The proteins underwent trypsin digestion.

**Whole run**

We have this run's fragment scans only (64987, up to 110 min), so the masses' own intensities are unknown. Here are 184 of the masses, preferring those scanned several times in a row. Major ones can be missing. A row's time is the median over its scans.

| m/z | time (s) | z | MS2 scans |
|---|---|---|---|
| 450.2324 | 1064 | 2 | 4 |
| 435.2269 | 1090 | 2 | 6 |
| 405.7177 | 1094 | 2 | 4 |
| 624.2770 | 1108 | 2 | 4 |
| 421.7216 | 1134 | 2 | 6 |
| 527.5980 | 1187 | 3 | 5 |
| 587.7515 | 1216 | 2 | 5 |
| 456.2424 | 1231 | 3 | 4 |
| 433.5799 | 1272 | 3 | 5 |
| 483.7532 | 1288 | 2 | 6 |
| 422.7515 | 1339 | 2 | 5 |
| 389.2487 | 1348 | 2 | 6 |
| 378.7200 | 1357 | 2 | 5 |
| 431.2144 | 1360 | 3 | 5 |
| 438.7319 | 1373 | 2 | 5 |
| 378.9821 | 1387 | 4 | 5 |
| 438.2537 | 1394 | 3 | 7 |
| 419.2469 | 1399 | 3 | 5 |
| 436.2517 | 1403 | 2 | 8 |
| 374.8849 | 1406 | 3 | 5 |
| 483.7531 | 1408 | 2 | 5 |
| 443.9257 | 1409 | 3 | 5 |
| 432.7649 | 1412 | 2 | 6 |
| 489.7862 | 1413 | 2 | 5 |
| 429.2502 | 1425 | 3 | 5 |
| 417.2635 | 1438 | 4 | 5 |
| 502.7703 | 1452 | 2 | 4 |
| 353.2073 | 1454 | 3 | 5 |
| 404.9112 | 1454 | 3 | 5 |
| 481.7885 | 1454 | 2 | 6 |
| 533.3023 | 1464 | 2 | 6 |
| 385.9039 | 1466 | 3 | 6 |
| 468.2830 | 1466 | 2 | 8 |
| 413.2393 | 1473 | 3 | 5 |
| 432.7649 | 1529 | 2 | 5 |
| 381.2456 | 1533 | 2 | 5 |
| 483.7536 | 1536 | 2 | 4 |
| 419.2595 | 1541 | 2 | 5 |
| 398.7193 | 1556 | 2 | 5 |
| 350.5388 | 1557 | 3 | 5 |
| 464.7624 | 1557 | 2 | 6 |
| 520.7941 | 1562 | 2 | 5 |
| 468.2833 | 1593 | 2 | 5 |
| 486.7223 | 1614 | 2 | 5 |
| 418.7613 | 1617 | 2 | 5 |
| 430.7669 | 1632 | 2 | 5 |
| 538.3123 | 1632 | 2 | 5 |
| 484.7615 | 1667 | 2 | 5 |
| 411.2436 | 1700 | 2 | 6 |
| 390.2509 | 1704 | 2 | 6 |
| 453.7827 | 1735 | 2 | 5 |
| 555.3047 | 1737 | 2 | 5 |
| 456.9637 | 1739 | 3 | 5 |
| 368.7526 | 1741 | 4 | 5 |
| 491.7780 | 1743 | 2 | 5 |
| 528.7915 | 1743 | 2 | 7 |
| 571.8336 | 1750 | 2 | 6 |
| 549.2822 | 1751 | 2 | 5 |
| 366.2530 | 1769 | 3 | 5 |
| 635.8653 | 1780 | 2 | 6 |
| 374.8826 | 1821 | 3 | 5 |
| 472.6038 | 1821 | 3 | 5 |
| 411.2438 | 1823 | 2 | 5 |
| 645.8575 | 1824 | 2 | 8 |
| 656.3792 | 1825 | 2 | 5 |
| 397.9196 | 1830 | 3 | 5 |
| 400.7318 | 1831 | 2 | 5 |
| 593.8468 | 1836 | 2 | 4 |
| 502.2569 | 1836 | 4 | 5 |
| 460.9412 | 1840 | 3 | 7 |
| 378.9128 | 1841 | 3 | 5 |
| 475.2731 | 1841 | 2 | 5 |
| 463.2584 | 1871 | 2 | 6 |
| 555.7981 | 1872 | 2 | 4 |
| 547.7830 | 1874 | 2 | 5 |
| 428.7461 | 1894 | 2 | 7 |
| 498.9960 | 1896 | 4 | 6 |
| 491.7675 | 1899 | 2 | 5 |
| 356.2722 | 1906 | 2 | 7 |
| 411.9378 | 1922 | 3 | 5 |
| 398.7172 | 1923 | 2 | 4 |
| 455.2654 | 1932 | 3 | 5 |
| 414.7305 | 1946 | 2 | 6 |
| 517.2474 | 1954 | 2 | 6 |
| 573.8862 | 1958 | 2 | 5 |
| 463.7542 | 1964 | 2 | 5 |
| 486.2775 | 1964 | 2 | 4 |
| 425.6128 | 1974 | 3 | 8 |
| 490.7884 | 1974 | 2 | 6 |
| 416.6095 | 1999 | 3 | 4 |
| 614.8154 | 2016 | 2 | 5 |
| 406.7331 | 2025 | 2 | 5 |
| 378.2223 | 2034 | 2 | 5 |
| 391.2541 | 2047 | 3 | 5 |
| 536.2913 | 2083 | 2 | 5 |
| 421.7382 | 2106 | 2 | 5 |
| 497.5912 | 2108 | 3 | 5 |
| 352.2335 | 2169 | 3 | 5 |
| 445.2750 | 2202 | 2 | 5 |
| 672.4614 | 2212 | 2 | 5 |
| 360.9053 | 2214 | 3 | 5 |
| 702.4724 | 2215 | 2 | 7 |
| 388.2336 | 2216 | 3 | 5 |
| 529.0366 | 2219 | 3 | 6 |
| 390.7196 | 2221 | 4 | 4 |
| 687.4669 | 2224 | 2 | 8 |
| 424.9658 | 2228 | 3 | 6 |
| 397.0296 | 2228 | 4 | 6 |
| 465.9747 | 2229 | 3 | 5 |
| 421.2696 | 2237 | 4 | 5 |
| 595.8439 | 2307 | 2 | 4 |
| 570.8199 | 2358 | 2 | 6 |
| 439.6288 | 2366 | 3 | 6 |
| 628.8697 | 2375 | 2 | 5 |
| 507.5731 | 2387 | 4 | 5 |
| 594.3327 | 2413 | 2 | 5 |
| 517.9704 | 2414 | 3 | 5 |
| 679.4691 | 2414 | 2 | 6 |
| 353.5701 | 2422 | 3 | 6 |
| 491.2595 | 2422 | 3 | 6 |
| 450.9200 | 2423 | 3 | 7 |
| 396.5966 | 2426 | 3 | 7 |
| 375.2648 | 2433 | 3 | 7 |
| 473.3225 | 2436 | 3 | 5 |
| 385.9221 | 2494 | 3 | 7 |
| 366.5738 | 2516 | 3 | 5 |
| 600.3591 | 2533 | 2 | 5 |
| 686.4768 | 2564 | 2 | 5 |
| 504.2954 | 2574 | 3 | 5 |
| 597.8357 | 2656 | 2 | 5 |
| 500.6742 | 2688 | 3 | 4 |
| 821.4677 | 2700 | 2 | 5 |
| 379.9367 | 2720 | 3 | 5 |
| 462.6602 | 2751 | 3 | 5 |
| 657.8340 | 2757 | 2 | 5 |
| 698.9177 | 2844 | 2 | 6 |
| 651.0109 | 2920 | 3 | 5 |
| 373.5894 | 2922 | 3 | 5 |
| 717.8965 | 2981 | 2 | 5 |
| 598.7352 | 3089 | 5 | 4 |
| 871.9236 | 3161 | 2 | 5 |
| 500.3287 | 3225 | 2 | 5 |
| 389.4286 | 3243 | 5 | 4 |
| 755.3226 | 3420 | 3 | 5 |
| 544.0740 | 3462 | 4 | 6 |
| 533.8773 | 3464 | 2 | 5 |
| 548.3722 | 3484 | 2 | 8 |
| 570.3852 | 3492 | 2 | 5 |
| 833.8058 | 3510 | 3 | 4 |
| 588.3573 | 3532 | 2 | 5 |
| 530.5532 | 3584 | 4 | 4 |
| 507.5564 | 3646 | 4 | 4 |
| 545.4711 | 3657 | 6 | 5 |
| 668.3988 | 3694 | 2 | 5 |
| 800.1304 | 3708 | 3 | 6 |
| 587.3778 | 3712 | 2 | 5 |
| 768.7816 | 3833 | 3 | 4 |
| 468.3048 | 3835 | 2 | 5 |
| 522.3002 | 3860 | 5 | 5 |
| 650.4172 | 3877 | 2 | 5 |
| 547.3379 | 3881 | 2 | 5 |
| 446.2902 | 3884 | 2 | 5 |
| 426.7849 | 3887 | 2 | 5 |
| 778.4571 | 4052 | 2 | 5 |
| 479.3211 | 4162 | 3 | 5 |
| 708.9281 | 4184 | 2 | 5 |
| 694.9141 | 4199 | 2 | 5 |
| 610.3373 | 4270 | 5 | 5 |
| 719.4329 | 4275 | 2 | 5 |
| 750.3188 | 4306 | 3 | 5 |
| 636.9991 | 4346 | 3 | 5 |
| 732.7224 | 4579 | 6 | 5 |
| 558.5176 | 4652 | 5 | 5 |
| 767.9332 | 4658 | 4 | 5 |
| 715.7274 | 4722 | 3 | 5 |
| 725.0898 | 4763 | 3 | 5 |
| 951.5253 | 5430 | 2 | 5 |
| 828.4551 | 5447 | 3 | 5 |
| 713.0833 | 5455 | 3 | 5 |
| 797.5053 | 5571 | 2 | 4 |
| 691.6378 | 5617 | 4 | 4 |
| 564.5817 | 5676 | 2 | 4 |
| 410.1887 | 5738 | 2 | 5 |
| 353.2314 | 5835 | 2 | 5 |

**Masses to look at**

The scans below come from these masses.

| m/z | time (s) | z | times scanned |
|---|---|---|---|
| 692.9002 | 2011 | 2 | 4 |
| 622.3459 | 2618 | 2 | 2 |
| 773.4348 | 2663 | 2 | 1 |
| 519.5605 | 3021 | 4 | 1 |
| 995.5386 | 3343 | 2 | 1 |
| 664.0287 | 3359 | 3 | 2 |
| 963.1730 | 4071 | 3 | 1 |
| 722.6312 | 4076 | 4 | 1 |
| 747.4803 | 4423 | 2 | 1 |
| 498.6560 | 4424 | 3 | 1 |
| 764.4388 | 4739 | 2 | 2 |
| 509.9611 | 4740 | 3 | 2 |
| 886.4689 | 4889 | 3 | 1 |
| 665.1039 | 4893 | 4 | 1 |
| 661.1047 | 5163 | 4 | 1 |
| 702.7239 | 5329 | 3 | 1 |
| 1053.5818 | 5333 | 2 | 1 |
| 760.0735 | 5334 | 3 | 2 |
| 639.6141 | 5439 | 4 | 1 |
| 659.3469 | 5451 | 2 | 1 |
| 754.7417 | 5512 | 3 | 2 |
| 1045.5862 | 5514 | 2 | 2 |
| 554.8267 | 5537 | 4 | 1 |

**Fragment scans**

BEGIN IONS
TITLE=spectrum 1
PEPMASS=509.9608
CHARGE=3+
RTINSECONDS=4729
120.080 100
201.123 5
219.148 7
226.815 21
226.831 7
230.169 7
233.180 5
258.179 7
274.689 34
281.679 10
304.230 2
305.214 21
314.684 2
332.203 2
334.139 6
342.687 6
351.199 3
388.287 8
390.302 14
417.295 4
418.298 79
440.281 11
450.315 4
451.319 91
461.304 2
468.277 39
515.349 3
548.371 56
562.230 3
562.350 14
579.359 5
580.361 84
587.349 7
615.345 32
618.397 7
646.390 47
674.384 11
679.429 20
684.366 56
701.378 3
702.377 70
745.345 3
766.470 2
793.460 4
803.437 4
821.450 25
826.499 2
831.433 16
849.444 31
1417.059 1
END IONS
Identified fragments: {"451.319": "y1 +K(tmtpro)", "580.361": "y2 +E", "679.429": "y3 +V", "826.499": "y4 +F", "468.277": "b1 +(tmtpro)-Y", "615.345": "b2 +F", "702.377": "b3 +S", "849.444": "b4 +F", "562.350": "y2-H2O", "281.679": "y2-H2O++", "684.366": "b3-H2O", "831.433": "b4-H2O", "440.281": "a1", "587.349": "a2", "674.384": "a3", "821.450": "a4", "120.080": "immonium F", "305.214": "whole tag"}
Hits:
  (tmtpro)-YFSFVEK(tmtpro) | 99%

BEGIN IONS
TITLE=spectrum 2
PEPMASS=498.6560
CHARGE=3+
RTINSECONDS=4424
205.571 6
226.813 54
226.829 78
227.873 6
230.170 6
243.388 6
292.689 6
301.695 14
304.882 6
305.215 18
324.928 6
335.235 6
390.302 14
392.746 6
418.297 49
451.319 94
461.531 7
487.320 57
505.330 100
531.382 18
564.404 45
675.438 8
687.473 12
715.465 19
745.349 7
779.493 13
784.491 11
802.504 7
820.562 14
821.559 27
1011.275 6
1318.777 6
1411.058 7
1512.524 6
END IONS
Identified fragments: {"451.319": "y1 +K(tmtpro)", "564.404": "y2 +L", "779.493": "y4 +SQ", "418.297": "b1 +(tmtpro)-L", "505.330": "b2 +S", "715.465": "b4 +PL", "802.504": "b5 +S", "675.438": "y3-NH3", "487.320": "b2-H2O", "784.491": "b5-H2O", "390.302": "a1", "687.473": "a4", "305.215": "whole tag"}
Hits:
  (tmtpro)-LSPLSQLK(tmtpro) | 99%

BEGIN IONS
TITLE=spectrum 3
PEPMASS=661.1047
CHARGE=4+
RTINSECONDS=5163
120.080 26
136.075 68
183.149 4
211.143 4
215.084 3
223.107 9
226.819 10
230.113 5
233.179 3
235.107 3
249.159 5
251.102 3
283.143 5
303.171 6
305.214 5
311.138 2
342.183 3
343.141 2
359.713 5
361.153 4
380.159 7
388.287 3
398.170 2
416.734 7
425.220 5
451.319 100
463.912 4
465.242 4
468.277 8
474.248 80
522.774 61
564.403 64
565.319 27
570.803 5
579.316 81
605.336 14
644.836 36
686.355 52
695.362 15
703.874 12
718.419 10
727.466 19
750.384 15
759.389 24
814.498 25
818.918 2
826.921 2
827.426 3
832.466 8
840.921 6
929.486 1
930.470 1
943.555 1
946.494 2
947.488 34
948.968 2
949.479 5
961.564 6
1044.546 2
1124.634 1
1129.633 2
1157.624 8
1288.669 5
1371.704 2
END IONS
Identified fragments: {"451.319": "y1 +K(tmtpro)", "564.403": "y2 +L", "727.466": "y3 +Y", "814.498": "y4 +S", "961.564": "y5 +F", "1124.634": "y6 +Y", "468.277": "b1 +(tmtpro)-Y", "605.336": "b2 +H", "303.171": "b2++", "718.419": "b3 +L", "359.713": "b3++", "832.466": "b4 +N", "416.734": "b4++", "947.488": "b5 +D", "474.248": "b5++", "1044.546": "b6 +P", "522.774": "b6++", "1157.624": "b7 +I", "579.316": "b7++", "1288.669": "b8 +M", "644.836": "b8++", "695.362": "b9++ +T", "759.389": "b10++ +Q", "840.921": "b11++ +Y", "943.555": "y5-H2O", "929.486": "b5-H2O", "930.470": "b5-NH3", "465.242": "b5-H2O++", "570.803": "b7-NH3++", "1371.704": "b9-H2O", "686.355": "b9-H2O++", "750.384": "b10-H2O++", "948.968": "b13-H2O++", "1129.633": "a7", "183.149": "int. PI-CO", "211.143": "int. PI", "223.107": "int. SY-CO", "230.113": "int. TQ", "235.107": "int. FS", "251.102": "int. SY", "283.143": "int. YF-CO", "311.138": "int. YF", "342.183": "int. PIM", "343.141": "int. MTQ-H2O", "361.153": "int. MTQ", "380.159": "int. YFS-H2O", "398.170": "int. YFS", "120.080": "immonium F", "136.075": "immonium Y", "305.214": "whole tag"}
Hits:
  (tmtpro)-YHLNDPIMTQYFSYLK(tmtpro) | 99%

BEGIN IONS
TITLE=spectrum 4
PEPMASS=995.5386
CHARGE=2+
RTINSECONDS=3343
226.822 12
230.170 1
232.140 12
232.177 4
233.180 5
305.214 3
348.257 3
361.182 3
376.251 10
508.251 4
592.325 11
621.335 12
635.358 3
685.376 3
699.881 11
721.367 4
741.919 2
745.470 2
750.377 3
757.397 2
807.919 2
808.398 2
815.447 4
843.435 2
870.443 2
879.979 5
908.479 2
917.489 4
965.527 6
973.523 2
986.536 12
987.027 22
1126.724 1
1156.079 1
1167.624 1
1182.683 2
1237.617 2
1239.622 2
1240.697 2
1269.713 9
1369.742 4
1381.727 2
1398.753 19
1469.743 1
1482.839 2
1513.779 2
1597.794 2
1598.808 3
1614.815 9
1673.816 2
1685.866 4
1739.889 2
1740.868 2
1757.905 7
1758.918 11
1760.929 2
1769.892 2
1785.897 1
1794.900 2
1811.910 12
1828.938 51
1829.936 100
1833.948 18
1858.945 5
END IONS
Identified fragments: {"232.140": "y2 +GR", "361.182": "y3 +E", "508.251": "y4 +F", "621.335": "y5 +L", "750.377": "y6 +E", "1182.683": "y7 +K(tmtpro)", "1269.713": "y8 +S", "635.358": "y8++", "1398.753": "y9 +E", "699.881": "y9++", "1513.779": "y10 +D", "757.397": "y10++", "1614.815": "y11 +T", "807.919": "y11++", "376.251": "b1 +(tmtpro)-A", "592.325": "b3 +TD", "721.367": "b4 +E", "808.398": "b5 +S", "1240.697": "b6 +K(tmtpro)", "1369.742": "b7 +E", "685.376": "b7++", "1482.839": "b8 +L", "741.919": "b8++", "815.447": "b9++ +F", "879.979": "b10++ +E", "908.479": "b11++ +G", "1381.727": "y9-NH3", "1597.794": "y11-NH3", "348.257": "a1", "986.536": "parent-H2O++", "987.027": "parent-NH3++", "305.214": "whole tag", "1598.808": "y11-NH3 13C"}
Hits:
  (tmtpro)-ATDESK(tmtpro)ELFEGR | 99%

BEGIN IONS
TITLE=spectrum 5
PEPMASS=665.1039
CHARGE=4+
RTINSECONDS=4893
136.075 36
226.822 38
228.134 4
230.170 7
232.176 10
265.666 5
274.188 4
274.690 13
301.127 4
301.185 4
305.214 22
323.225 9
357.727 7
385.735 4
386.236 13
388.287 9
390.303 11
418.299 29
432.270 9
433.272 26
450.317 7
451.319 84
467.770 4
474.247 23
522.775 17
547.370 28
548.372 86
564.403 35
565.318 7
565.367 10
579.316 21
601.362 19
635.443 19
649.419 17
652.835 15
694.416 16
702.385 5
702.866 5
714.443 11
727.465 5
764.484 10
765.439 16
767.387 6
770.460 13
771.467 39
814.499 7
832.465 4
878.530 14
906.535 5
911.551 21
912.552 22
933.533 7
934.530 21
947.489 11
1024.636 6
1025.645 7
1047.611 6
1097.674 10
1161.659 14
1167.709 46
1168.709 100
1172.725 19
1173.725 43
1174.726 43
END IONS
Compared with scan 3, the neutral mass is about 16.00 Da heavier. The peaks in common include scan 3's b5, b5++, b6++, b7++, y1, y2, y3 and y4. Shifted by that mass, divided by the ion's charge: scan 3's b8++ to 652.835, b10++ to 767.387.
Identified fragments: {"451.319": "y1 +K(tmtpro)", "564.403": "y2 +L", "727.465": "y3 +Y", "814.499": "y4 +S", "832.465": "b4", "947.489": "b5 +D", "474.247": "b5++", "522.775": "b6++ +P", "579.316": "b7++ +I", "652.835": "b8++ +M(ox)", "767.387": "b10++ +TQ", "136.075": "immonium Y", "305.214": "whole tag"}
Hits:
  (tmtpro)-YHLNDPIM(ox)TQYFSYLK(tmtpro) | 99%

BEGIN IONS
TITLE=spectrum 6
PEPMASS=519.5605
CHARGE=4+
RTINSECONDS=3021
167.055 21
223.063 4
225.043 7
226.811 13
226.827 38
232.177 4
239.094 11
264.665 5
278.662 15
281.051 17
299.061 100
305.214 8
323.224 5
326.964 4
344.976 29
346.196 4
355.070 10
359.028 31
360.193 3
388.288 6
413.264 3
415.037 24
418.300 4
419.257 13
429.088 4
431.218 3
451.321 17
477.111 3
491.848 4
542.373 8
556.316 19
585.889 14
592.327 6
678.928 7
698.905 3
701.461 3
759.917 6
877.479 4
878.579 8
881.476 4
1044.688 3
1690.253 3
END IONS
Identified fragments: {"451.321": "y1 +K(tmtpro)", "491.848": "y3++ +VK(tmtpro)", "542.373": "y4++ +T", "585.889": "y5++ +S", "678.928": "y6++ +W", "419.257": "b1 +(tmtpro)-N", "556.316": "b2 +H", "278.662": "b2++", "360.193": "b3++ +Y", "305.214": "whole tag"}
Hits:
  (tmtpro)-NHYWSTVK(tmtpro)K(tmtpro) | 99%

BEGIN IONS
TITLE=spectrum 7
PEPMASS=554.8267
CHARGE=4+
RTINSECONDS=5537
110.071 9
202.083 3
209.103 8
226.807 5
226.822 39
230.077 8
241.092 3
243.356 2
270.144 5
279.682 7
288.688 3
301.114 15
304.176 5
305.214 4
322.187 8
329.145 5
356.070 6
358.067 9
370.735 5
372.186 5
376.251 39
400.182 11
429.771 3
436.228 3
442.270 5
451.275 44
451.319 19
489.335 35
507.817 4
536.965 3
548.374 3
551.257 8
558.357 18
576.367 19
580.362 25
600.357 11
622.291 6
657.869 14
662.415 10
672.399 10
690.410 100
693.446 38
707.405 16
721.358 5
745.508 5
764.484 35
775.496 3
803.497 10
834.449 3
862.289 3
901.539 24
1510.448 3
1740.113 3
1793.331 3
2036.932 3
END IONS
Identified fragments: {"451.319": "y1 +K(tmtpro)", "580.362": "y2 +E", "693.446": "y3 +L", "764.484": "y4 +A", "901.539": "y5 +H", "451.275": "y5++", "507.817": "y6++ +I", "600.357": "y8++ +NA", "657.869": "y9++ +D", "707.405": "y10++ +V", "376.251": "b1 +(tmtpro)-A", "489.335": "b2 +L", "576.367": "b3 +S", "690.410": "b4 +N", "803.497": "b5 +I", "442.270": "y5-H2O++", "558.357": "b3-H2O", "672.399": "b4-H2O", "548.374": "a3", "662.415": "a4", "775.496": "a5", "202.083": "int. SN", "209.103": "int. HA", "230.077": "int. DN", "301.114": "int. DNA", "322.187": "int. AIH", "329.145": "int. VDN", "400.182": "int. VDNA", "436.228": "int. NAIH", "110.071": "immonium H", "305.214": "whole tag"}
Hits:
  (tmtpro)-ALSNIVDNAIHALEK(tmtpro) | 99%

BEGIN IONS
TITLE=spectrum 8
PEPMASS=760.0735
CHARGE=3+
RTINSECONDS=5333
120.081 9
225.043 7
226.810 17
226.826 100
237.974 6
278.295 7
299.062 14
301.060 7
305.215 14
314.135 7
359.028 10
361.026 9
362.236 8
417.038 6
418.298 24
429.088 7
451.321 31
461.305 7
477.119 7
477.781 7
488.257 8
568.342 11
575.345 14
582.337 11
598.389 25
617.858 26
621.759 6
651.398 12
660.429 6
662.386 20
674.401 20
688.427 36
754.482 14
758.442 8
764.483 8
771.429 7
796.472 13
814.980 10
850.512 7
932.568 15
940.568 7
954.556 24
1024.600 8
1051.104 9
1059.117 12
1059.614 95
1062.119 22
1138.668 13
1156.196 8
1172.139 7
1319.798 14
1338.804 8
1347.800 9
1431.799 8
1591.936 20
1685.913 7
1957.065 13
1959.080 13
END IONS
Identified fragments: {"451.321": "y1 +K(tmtpro)", "598.389": "y2 +F", "754.482": "y4 +GV", "940.568": "y5 +W", "418.298": "b1 +(tmtpro)-L", "662.386": "b3 +PM(ox)", "120.081": "immonium F", "305.215": "whole tag"}
Hits:
  (tmtpro)-LPM(ox)PTDSEFWGVFK(tmtpro) | 90%

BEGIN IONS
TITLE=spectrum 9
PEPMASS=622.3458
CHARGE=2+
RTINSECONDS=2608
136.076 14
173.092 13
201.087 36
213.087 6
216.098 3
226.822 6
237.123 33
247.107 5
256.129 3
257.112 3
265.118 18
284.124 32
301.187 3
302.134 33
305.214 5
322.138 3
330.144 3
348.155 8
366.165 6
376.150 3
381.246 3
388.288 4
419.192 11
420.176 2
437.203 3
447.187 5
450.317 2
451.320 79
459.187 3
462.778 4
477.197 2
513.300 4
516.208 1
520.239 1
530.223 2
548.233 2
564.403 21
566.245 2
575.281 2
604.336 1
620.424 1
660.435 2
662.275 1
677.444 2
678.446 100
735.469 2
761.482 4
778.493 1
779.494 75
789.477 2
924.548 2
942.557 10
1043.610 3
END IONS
Identified fragments: {"451.320": "y1 +K(tmtpro)", "564.403": "y2 +L", "678.446": "y4 +GG", "779.494": "y5 +T", "942.557": "y6 +Y", "1043.610": "y7 +T", "201.087": "b2 +AE", "302.134": "b3 +T", "566.245": "b5 +YT", "660.435": "y4-H2O", "761.482": "y5-H2O", "381.246": "y5-H2O++", "924.548": "y6-H2O", "462.778": "y6-H2O++", "513.300": "y7-H2O++", "284.124": "b3-H2O", "447.187": "b4-H2O", "548.233": "b5-H2O", "662.275": "b7-H2O", "173.092": "a2", "216.098": "int. TGG", "237.123": "int. TY-CO", "247.107": "int. TY-H2O", "265.118": "int. TY", "322.138": "int. YTG", "348.155": "int. TYT-H2O", "366.165": "int. TYT", "136.076": "immonium Y", "305.214": "whole tag"}
Hits:
  AETYTGGLK(tmtpro) | 99%

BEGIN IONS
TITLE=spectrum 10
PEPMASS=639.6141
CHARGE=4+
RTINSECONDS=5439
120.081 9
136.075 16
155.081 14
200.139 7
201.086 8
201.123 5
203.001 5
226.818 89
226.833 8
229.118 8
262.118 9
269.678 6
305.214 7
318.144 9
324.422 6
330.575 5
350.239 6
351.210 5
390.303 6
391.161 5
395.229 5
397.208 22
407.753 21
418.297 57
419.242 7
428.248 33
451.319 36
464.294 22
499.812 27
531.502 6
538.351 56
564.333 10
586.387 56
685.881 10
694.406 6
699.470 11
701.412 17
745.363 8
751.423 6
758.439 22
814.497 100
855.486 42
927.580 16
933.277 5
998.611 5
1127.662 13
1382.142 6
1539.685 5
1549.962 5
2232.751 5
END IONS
Identified fragments: {"451.319": "y1 +K(tmtpro)", "538.351": "y2 +S", "269.678": "y2++", "701.412": "y3 +Y", "351.210": "y3++", "758.439": "y4 +G", "855.486": "y5 +P", "428.248": "y5++", "418.297": "b1 +(tmtpro)-L", "586.387": "b3 +PA", "699.470": "b4 +L", "814.497": "b5 +D", "927.580": "b6 +L", "998.611": "b7 +A", "1127.662": "b8 +E", "419.242": "y5-H2O++", "390.303": "a1", "155.081": "int. PG", "201.086": "int. AE", "201.123": "int. LD-CO", "229.118": "int. LD", "262.118": "int. FN", "318.144": "int. PGY", "391.161": "int. EFN", "397.208": "int. PALD", "120.081": "immonium F", "136.075": "immonium Y", "305.214": "whole tag"}
Hits:
  (tmtpro)-LPALDLAEFNIAGAPGYSK(tmtpro) | 99%

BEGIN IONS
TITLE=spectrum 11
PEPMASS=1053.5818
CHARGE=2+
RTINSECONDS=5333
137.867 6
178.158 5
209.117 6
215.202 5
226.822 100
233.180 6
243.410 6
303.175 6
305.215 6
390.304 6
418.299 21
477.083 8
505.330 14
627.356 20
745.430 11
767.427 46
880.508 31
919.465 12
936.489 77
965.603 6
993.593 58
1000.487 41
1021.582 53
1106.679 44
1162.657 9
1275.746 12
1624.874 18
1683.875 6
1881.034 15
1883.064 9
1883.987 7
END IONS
Identified fragments: {"303.175": "y3 +GAR", "1000.487": "y9", "418.299": "b1 +(tmtpro)-L", "505.330": "b2 +S", "767.427": "b4 +FD", "880.508": "b5 +I", "993.593": "b6 +L", "1106.679": "b7 +I", "627.356": "y6-CH4SO", "936.489": "y9-CH4SO", "1162.657": "y11-CH4SO", "1275.746": "y12-CH4SO", "1624.874": "y15-CH4SO", "390.304": "a1", "965.603": "a6", "1021.582": "parent-CH4SO++", "305.215": "whole tag"}
Hits:
  (tmtpro)-LSFDILIPPDQIM(ox)GAR | 90%

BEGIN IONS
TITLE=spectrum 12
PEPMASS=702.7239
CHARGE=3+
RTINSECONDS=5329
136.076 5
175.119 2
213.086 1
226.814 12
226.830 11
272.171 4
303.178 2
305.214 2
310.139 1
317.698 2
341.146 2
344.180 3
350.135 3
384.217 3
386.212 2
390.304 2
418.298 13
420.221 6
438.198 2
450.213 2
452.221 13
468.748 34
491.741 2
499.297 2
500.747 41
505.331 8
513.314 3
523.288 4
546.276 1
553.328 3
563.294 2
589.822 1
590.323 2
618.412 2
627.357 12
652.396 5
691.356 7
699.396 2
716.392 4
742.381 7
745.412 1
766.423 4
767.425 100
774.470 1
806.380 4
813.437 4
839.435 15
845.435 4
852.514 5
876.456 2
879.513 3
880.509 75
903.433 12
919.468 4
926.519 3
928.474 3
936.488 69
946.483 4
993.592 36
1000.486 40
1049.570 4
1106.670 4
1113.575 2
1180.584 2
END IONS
The same neutral mass as scan 11, at another charge and at about the same time. The peaks in common include that scan's b1, b2, b4, b5, b6, b7, y3 and y9.
Identified fragments: {"175.119": "y1 +R", "303.178": "y3 +GA", "450.213": "y4 +M(ox)", "563.294": "y5 +I", "691.356": "y6 +Q", "806.380": "y7 +D", "903.433": "y8 +P", "452.221": "y8++", "1000.486": "y9 +P", "500.747": "y9++", "1113.575": "y10 +I", "418.298": "b1 +(tmtpro)-L", "505.331": "b2 +S", "652.396": "b3 +F", "767.425": "b4 +D", "880.509": "b5 +I", "993.592": "b6 +L", "1106.670": "b7 +I", "386.212": "y4-CH4SO", "499.297": "y5-CH4SO", "546.276": "y5-NH3", "627.357": "y6-CH4SO", "742.381": "y7-CH4SO", "839.435": "y8-CH4SO", "420.221": "y8-CH4SO++", "936.488": "y9-CH4SO", "468.748": "y9-CH4SO++", "491.741": "y9-H2O++", "1049.570": "y10-CH4SO", "390.304": "a1", "852.514": "a5", "213.086": "int. PD", "310.139": "int. PPD", "341.146": "int. PDQ", "350.135": "int. SFD", "438.198": "int. PPDQ", "305.214": "whole tag"}
Hits:
  (tmtpro)-LSFDILIPPDQIM(ox)GAR | 99%

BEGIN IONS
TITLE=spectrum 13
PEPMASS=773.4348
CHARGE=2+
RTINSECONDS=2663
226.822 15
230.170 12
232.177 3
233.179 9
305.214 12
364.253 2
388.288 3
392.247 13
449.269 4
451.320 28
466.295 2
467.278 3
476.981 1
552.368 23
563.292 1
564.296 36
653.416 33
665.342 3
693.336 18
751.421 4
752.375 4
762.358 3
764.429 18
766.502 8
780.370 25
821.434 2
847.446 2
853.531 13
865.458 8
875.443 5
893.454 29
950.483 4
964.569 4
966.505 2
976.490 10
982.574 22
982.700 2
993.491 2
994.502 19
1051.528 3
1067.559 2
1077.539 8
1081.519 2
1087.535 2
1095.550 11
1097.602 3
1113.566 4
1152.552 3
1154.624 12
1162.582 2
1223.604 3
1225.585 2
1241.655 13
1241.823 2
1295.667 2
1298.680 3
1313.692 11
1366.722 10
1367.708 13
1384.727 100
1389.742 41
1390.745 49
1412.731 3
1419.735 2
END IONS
Identified fragments: {"451.320": "y1 +K(tmtpro)", "552.368": "y2 +T", "653.416": "y3 +T", "766.502": "y4 +L", "853.531": "y5 +S", "982.574": "y6 +E", "1097.602": "y7 +D", "1154.624": "y8 +G", "392.247": "b1 +(tmtpro)-S", "449.269": "b2 +G", "564.296": "b3 +D", "693.336": "b4 +E", "780.370": "b5 +S", "893.454": "b6 +L", "994.502": "b7 +T", "1095.550": "b8 +T", "964.569": "y6-H2O", "762.358": "b5-H2O", "875.443": "b6-H2O", "976.490": "b7-H2O", "1077.539": "b8-H2O", "364.253": "a1", "665.342": "a4", "752.375": "a5", "865.458": "a6", "966.505": "a7", "1067.559": "a8", "764.429": "parent-H2O++", "305.214": "whole tag"}
Hits:
  (tmtpro)-SGDESLTTK(tmtpro) | 99%

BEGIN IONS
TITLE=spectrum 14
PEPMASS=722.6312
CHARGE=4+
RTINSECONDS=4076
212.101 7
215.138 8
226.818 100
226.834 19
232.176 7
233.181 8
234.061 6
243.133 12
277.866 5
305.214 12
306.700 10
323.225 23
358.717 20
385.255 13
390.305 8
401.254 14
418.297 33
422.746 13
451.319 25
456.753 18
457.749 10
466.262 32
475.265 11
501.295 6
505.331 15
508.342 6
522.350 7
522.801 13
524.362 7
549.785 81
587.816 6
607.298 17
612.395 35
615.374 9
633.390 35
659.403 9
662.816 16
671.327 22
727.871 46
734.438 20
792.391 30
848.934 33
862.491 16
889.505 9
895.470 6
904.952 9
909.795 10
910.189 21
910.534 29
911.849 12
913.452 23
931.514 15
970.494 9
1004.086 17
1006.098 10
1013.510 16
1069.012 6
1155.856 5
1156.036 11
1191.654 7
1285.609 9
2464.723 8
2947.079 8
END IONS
Identified fragments: {"385.255": "y3 +PLR", "612.395": "y5 +AR", "306.700": "y5++", "456.753": "y9++", "549.785": "y11++ +GE", "607.298": "y12++ +D", "671.327": "y13++ +Q", "727.871": "y14++ +L", "792.391": "y15++ +E", "848.934": "y16++ +I", "913.452": "y17++ +E", "1013.510": "y19++ +SL", "418.297": "b1 +(tmtpro)-I", "505.331": "b2 +S", "633.390": "b3 +Q", "734.438": "b4 +T", "862.491": "b5 +Q", "1191.654": "b8 +SLE", "895.470": "y9-NH3", "662.816": "y13-NH3++", "615.374": "b3-H2O", "931.514": "b6-H2O", "390.305": "a1", "215.138": "int. LE-CO", "243.133": "int. LE", "305.214": "whole tag"}
Hits:
  (tmtpro)-ISQTQSLEIELQDGEGGADARPLR | 99%

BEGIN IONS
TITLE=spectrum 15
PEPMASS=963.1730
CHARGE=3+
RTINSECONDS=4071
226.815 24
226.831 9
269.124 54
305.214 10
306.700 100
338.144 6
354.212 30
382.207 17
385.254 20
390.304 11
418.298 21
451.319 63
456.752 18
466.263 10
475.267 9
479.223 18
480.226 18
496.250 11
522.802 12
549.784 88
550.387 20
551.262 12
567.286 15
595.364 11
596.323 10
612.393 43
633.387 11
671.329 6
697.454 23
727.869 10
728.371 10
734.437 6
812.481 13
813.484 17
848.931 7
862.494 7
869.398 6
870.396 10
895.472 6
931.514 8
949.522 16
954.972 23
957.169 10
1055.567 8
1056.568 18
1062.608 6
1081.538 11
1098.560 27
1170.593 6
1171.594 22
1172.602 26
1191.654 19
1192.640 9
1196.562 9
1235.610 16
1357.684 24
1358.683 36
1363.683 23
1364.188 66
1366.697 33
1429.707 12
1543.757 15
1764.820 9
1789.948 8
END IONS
The same neutral mass as scan 14, at another charge and at about the same time. Recurring here: that scan's y3, y5, y5++, y9++, y11++, y13++, y14++ and y16++.
Identified fragments: {"385.254": "y3 +PLR", "612.393": "y5 +AR", "306.700": "y5++", "456.752": "y9++", "1098.560": "y11 +GE", "549.784": "y11++", "671.329": "y13++ +QD", "727.869": "y14++ +L", "848.931": "y16++ +IE", "1235.610": "y23++", "418.298": "b1 +(tmtpro)-I", "633.387": "b3 +SQ", "734.437": "b4 +T", "862.494": "b5 +Q", "949.522": "b6 +S", "1062.608": "b7 +L", "1191.654": "b8 +E", "1789.948": "b13", "595.364": "y5-NH3", "895.472": "y9-NH3", "1081.538": "y11-NH3", "1196.562": "y12-NH3", "931.514": "b6-H2O", "390.304": "a1", "957.169": "parent-H2O+++", "305.214": "whole tag", "728.371": "y14++ 13C"}
Hits:
  (tmtpro)-ISQTQSLEIELQDGEGGADARPLR | 99%

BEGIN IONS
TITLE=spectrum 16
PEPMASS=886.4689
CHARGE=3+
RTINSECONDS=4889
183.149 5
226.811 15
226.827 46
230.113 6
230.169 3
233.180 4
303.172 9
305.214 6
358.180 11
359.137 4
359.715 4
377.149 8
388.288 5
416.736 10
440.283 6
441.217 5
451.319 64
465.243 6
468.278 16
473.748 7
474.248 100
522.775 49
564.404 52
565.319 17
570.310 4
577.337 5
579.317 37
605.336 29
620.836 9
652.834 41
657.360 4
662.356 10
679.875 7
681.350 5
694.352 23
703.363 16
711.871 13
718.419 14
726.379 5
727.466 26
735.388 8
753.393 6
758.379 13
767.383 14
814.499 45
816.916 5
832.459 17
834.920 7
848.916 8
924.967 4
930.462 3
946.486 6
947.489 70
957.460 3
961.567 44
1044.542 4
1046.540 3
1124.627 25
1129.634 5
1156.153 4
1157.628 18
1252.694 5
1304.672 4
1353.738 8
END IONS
Same neutral mass as scan 5, at another charge and at about the same time. Recurring here: that scan's b6++, b7++, b8++, b10++, y1, y2, y3 and y4.
Identified fragments: {"451.319": "y1 +K(tmtpro)", "564.404": "y2 +L", "727.466": "y3 +Y", "814.499": "y4 +S", "961.567": "y5 +F", "1124.627": "y6 +Y", "1252.694": "y7 +Q", "1353.738": "y8 +T", "468.278": "b1 +(tmtpro)-Y", "605.336": "b2 +H", "303.172": "b2++", "718.419": "b3 +L", "359.715": "b3++", "832.459": "b4 +N", "416.736": "b4++", "947.489": "b5 +D", "474.248": "b5++", "1044.542": "b6 +P", "522.775": "b6++", "1157.628": "b7 +I", "579.317": "b7++", "1304.672": "b8 +M(ox)", "652.834": "b8++", "703.363": "b9++ +T", "767.383": "b10++ +Q", "848.916": "b11++ +Y", "930.462": "b5-NH3", "465.243": "b5-H2O++", "570.310": "b7-H2O++", "694.352": "b9-H2O++", "758.379": "b10-H2O++", "957.460": "b13-NH3++", "440.283": "a1", "577.337": "a2", "1129.634": "a7", "230.113": "int. TQ", "358.180": "int. PIM(ox)", "359.137": "int. M(ox)TQ-H2O", "377.149": "int. M(ox)TQ", "305.214": "whole tag"}
Hits:
  (tmtpro)-YHLNDPIM(ox)TQYFSYLK(tmtpro) | 99%

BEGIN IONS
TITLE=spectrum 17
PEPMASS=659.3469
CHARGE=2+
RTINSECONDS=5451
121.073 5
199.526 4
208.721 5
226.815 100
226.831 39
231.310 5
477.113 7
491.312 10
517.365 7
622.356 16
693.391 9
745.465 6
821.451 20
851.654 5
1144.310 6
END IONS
Identified fragments: -
Hits: not identified

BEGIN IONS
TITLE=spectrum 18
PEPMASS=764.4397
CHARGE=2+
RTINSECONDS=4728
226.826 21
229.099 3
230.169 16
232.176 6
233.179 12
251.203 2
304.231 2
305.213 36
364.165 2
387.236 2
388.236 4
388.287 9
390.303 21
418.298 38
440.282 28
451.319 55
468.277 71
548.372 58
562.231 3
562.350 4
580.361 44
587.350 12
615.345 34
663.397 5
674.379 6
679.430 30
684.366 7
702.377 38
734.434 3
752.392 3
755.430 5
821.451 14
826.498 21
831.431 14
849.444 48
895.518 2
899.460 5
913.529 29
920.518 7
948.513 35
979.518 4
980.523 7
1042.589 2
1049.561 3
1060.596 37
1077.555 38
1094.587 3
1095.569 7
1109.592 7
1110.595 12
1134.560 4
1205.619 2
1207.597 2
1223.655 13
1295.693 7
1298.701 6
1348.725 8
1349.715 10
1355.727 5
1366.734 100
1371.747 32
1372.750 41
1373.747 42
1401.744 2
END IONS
Same neutral mass as scan 1, in a different charge state and at about the same time. The peaks in common include that scan's b1, b2, b3, b4, y1, y2, y3 and y4.
Identified fragments: {"451.319": "y1 +K(tmtpro)", "580.361": "y2 +E", "679.430": "y3 +V", "826.498": "y4 +F", "913.529": "y5 +S", "1060.596": "y6 +F", "468.277": "b1 +(tmtpro)-Y", "615.345": "b2 +F", "702.377": "b3 +S", "849.444": "b4 +F", "948.513": "b5 +V", "1077.555": "b6 +E", "562.350": "y2-H2O", "895.518": "y5-H2O", "1042.589": "y6-H2O", "684.366": "b3-H2O", "831.431": "b4-H2O", "440.282": "a1", "587.350": "a2", "674.379": "a3", "821.451": "a4", "920.518": "a5", "1049.561": "a6", "755.430": "parent-H2O++", "305.213": "whole tag"}
Hits:
  (tmtpro)-YFSFVEK(tmtpro) | 99%
Probable second peptide in the scan: (tmtpro)-IPMFADPK(tmtpro), charge 2, m/z 763.95; its peaks: y2 548.372, y3 663.397, y4 734.434, b6 979.518, y7 1109.592

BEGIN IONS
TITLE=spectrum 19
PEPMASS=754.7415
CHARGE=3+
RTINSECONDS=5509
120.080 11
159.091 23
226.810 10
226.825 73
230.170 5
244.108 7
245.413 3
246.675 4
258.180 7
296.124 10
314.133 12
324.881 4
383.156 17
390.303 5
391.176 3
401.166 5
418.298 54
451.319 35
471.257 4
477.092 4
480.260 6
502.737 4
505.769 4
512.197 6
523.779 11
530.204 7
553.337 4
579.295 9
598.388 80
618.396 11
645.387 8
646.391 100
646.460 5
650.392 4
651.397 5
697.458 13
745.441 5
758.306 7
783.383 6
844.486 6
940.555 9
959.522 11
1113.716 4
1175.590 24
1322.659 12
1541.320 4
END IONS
Relative to scan 8, this peptide measures about 16.00 Da lighter. Shared peaks include scan 8's b1, y1, y2 and y5. Shifted by that mass: scan 8's b3 to 646.391.
Identified fragments: {"451.319": "y1 +K(tmtpro)", "598.388": "y2 +F", "697.458": "y3 +V", "940.555": "y5 +WG", "418.298": "b1 +(tmtpro)-L", "646.391": "b3 +PM", "844.486": "b5 +PT", "959.522": "b6 +D", "1175.590": "b8 +SE", "1322.659": "b9 +F", "390.303": "a1", "618.396": "a3", "244.108": "int. WG", "296.124": "int. PTD-H2O", "314.133": "int. PTD", "391.176": "int. FWG", "401.166": "int. PTDS", "120.080": "immonium F", "159.091": "immonium W"}
Hits:
  (tmtpro)-LPMPTDSEFWGVFK(tmtpro) | 99%

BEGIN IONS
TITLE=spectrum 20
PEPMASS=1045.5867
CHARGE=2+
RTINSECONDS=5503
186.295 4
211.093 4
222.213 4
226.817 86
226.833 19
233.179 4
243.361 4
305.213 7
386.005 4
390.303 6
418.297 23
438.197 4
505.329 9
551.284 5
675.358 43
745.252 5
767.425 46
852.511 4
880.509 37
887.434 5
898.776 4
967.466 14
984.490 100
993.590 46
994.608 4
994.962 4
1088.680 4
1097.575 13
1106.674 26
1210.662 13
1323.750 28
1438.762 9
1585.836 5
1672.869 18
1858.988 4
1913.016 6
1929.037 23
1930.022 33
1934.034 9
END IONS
Compared with scan 11, the neutral mass is about 15.99 Da lighter. Recurring here: that scan's b1, b2, b4, b5, b6 and b7. Moved by the same mass: scan 11's y9 to 984.490.
Identified fragments: {"675.358": "y6", "887.434": "y8 +PD", "984.490": "y9 +P", "1097.575": "y10 +I", "1210.662": "y11 +L", "1323.750": "y12 +I", "1438.762": "y13 +D", "1585.836": "y14 +F", "1672.869": "y15 +S", "418.297": "b1 +(tmtpro)-L", "505.329": "b2 +S", "767.425": "b4 +FD", "880.509": "b5 +I", "993.590": "b6 +L", "1106.674": "b7 +I", "967.466": "y9-NH3", "390.303": "a1", "852.511": "a5", "438.197": "int. PPDQ", "551.284": "int. PPDQI", "305.213": "whole tag"}
Hits:
  (tmtpro)-LSFDILIPPDQIMGAR | 99%

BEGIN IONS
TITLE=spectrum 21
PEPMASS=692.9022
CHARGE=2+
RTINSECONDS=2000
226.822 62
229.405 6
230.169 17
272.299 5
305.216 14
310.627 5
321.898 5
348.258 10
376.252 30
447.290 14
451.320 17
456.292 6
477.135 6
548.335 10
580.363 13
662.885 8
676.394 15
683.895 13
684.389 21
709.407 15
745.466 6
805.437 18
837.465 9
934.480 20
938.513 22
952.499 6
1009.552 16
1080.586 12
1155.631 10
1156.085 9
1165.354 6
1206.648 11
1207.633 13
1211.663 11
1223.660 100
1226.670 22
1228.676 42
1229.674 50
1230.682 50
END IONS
Identified fragments: {"451.320": "y1 +K(tmtpro)", "580.363": "y2 +E", "709.407": "y3 +E", "837.465": "y4 +Q", "938.513": "y5 +T", "1009.552": "y6 +A", "376.252": "b1 +(tmtpro)-A", "447.290": "b2 +A", "548.335": "b3 +T", "676.394": "b4 +Q", "805.437": "b5 +E", "934.480": "b6 +E", "348.258": "a1", "683.895": "parent-H2O++", "684.389": "parent-NH3++", "305.216": "whole tag"}
Hits:
  (tmtpro)-AATQEEK(tmtpro) | 99%

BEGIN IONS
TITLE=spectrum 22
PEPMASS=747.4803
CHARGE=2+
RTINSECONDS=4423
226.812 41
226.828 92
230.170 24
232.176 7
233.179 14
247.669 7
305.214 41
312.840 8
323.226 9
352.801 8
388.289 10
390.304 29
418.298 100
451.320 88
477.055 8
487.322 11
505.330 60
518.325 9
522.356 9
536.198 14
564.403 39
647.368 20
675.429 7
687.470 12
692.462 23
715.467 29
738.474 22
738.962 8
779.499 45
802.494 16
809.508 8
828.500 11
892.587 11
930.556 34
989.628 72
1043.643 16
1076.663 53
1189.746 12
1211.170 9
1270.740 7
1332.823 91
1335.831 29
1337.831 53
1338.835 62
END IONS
The same neutral mass as scan 2, in a different charge state and at about the same time. Recurring here: scan 2's b1, b2, b4, b5, y1, y2 and y4.
Identified fragments: {"451.320": "y1 +K(tmtpro)", "564.403": "y2 +L", "692.462": "y3 +Q", "779.499": "y4 +S", "989.628": "y6 +PL", "1076.663": "y7 +S", "418.298": "b1 +(tmtpro)-L", "505.330": "b2 +S", "715.467": "b4 +PL", "802.494": "b5 +S", "930.556": "b6 +Q", "1043.643": "b7 +L", "675.429": "y3-NH3", "487.322": "b2-H2O", "390.304": "a1", "687.470": "a4", "738.474": "parent-H2O++", "738.962": "parent-NH3++", "305.214": "whole tag"}
Hits:
  (tmtpro)-LSPLSQLK(tmtpro) | 99%

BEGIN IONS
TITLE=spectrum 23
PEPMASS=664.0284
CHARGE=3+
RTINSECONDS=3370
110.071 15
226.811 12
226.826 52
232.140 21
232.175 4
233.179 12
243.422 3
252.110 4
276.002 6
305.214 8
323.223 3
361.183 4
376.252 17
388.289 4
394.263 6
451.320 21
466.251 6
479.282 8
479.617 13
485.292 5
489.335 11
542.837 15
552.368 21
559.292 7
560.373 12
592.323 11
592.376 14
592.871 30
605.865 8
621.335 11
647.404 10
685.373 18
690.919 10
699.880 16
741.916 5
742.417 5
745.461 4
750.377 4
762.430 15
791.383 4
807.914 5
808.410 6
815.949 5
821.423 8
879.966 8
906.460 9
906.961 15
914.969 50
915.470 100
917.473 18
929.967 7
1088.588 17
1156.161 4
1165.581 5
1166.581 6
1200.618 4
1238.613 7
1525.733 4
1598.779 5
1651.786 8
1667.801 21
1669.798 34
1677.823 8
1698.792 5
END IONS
Same neutral mass as scan 4, at another charge and at about the same time. Recurring here: scan 4's b8++, b10++, y2, y3, y5, y6, y9++ and y11++.
Identified fragments: {"232.140": "y2 +GR", "361.183": "y3 +E", "621.335": "y5 +LF", "750.377": "y6 +E", "699.880": "y9++ +ESK(tmtpro)", "807.914": "y11++ +TD", "376.252": "b1 +(tmtpro)-A", "592.323": "b3 +TD", "685.373": "b7++", "741.916": "b8++ +L", "879.966": "b10++ +FE", "305.214": "whole tag", "742.417": "b8++ 13C", "808.410": "y11++ 13C"}
Hits:
  (tmtpro)-ATDESK(tmtpro)ELFEGR | 99%

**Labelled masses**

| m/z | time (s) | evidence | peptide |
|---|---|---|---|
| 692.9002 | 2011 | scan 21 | (tmtpro)-AATQEEK(tmtpro) |
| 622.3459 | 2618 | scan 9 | AETYTGGLK(tmtpro) |
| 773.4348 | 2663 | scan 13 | (tmtpro)-SGDESLTTK(tmtpro) |
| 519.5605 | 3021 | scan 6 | (tmtpro)-NHYWSTVK(tmtpro)K(tmtpro) |
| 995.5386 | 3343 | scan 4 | (tmtpro)-ATDESK(tmtpro)ELFEGR |
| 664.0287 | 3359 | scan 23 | (tmtpro)-ATDESK(tmtpro)ELFEGR |
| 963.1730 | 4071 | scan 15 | (tmtpro)-ISQTQSLEIELQDGEGGADARPLR |
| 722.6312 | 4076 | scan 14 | (tmtpro)-ISQTQSLEIELQDGEGGADARPLR |
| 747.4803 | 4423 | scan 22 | (tmtpro)-LSPLSQLK(tmtpro) |
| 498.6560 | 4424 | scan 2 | (tmtpro)-LSPLSQLK(tmtpro) |
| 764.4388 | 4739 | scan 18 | (tmtpro)-YFSFVEK(tmtpro) |
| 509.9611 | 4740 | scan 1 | (tmtpro)-YFSFVEK(tmtpro) |
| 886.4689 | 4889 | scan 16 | (tmtpro)-YHLNDPIM(ox)TQYFSYLK(tmtpro) |
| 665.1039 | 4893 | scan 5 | (tmtpro)-YHLNDPIM(ox)TQYFSYLK(tmtpro) |
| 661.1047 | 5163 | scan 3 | (tmtpro)-YHLNDPIMTQYFSYLK(tmtpro) |
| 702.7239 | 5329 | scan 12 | (tmtpro)-LSFDILIPPDQIM(ox)GAR |
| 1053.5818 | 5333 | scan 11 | (tmtpro)-LSFDILIPPDQIM(ox)GAR |
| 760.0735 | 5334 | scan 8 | (tmtpro)-LPM(ox)PTDSEFWGVFK(tmtpro) |
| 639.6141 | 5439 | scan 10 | (tmtpro)-LPALDLAEFNIAGAPGYSK(tmtpro) |
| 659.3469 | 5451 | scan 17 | unlabelled |
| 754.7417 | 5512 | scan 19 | (tmtpro)-LPMPTDSEFWGVFK(tmtpro) |
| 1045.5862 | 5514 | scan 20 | (tmtpro)-LSFDILIPPDQIMGAR |
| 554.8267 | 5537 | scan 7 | (tmtpro)-ALSNIVDNAIHALEK(tmtpro) |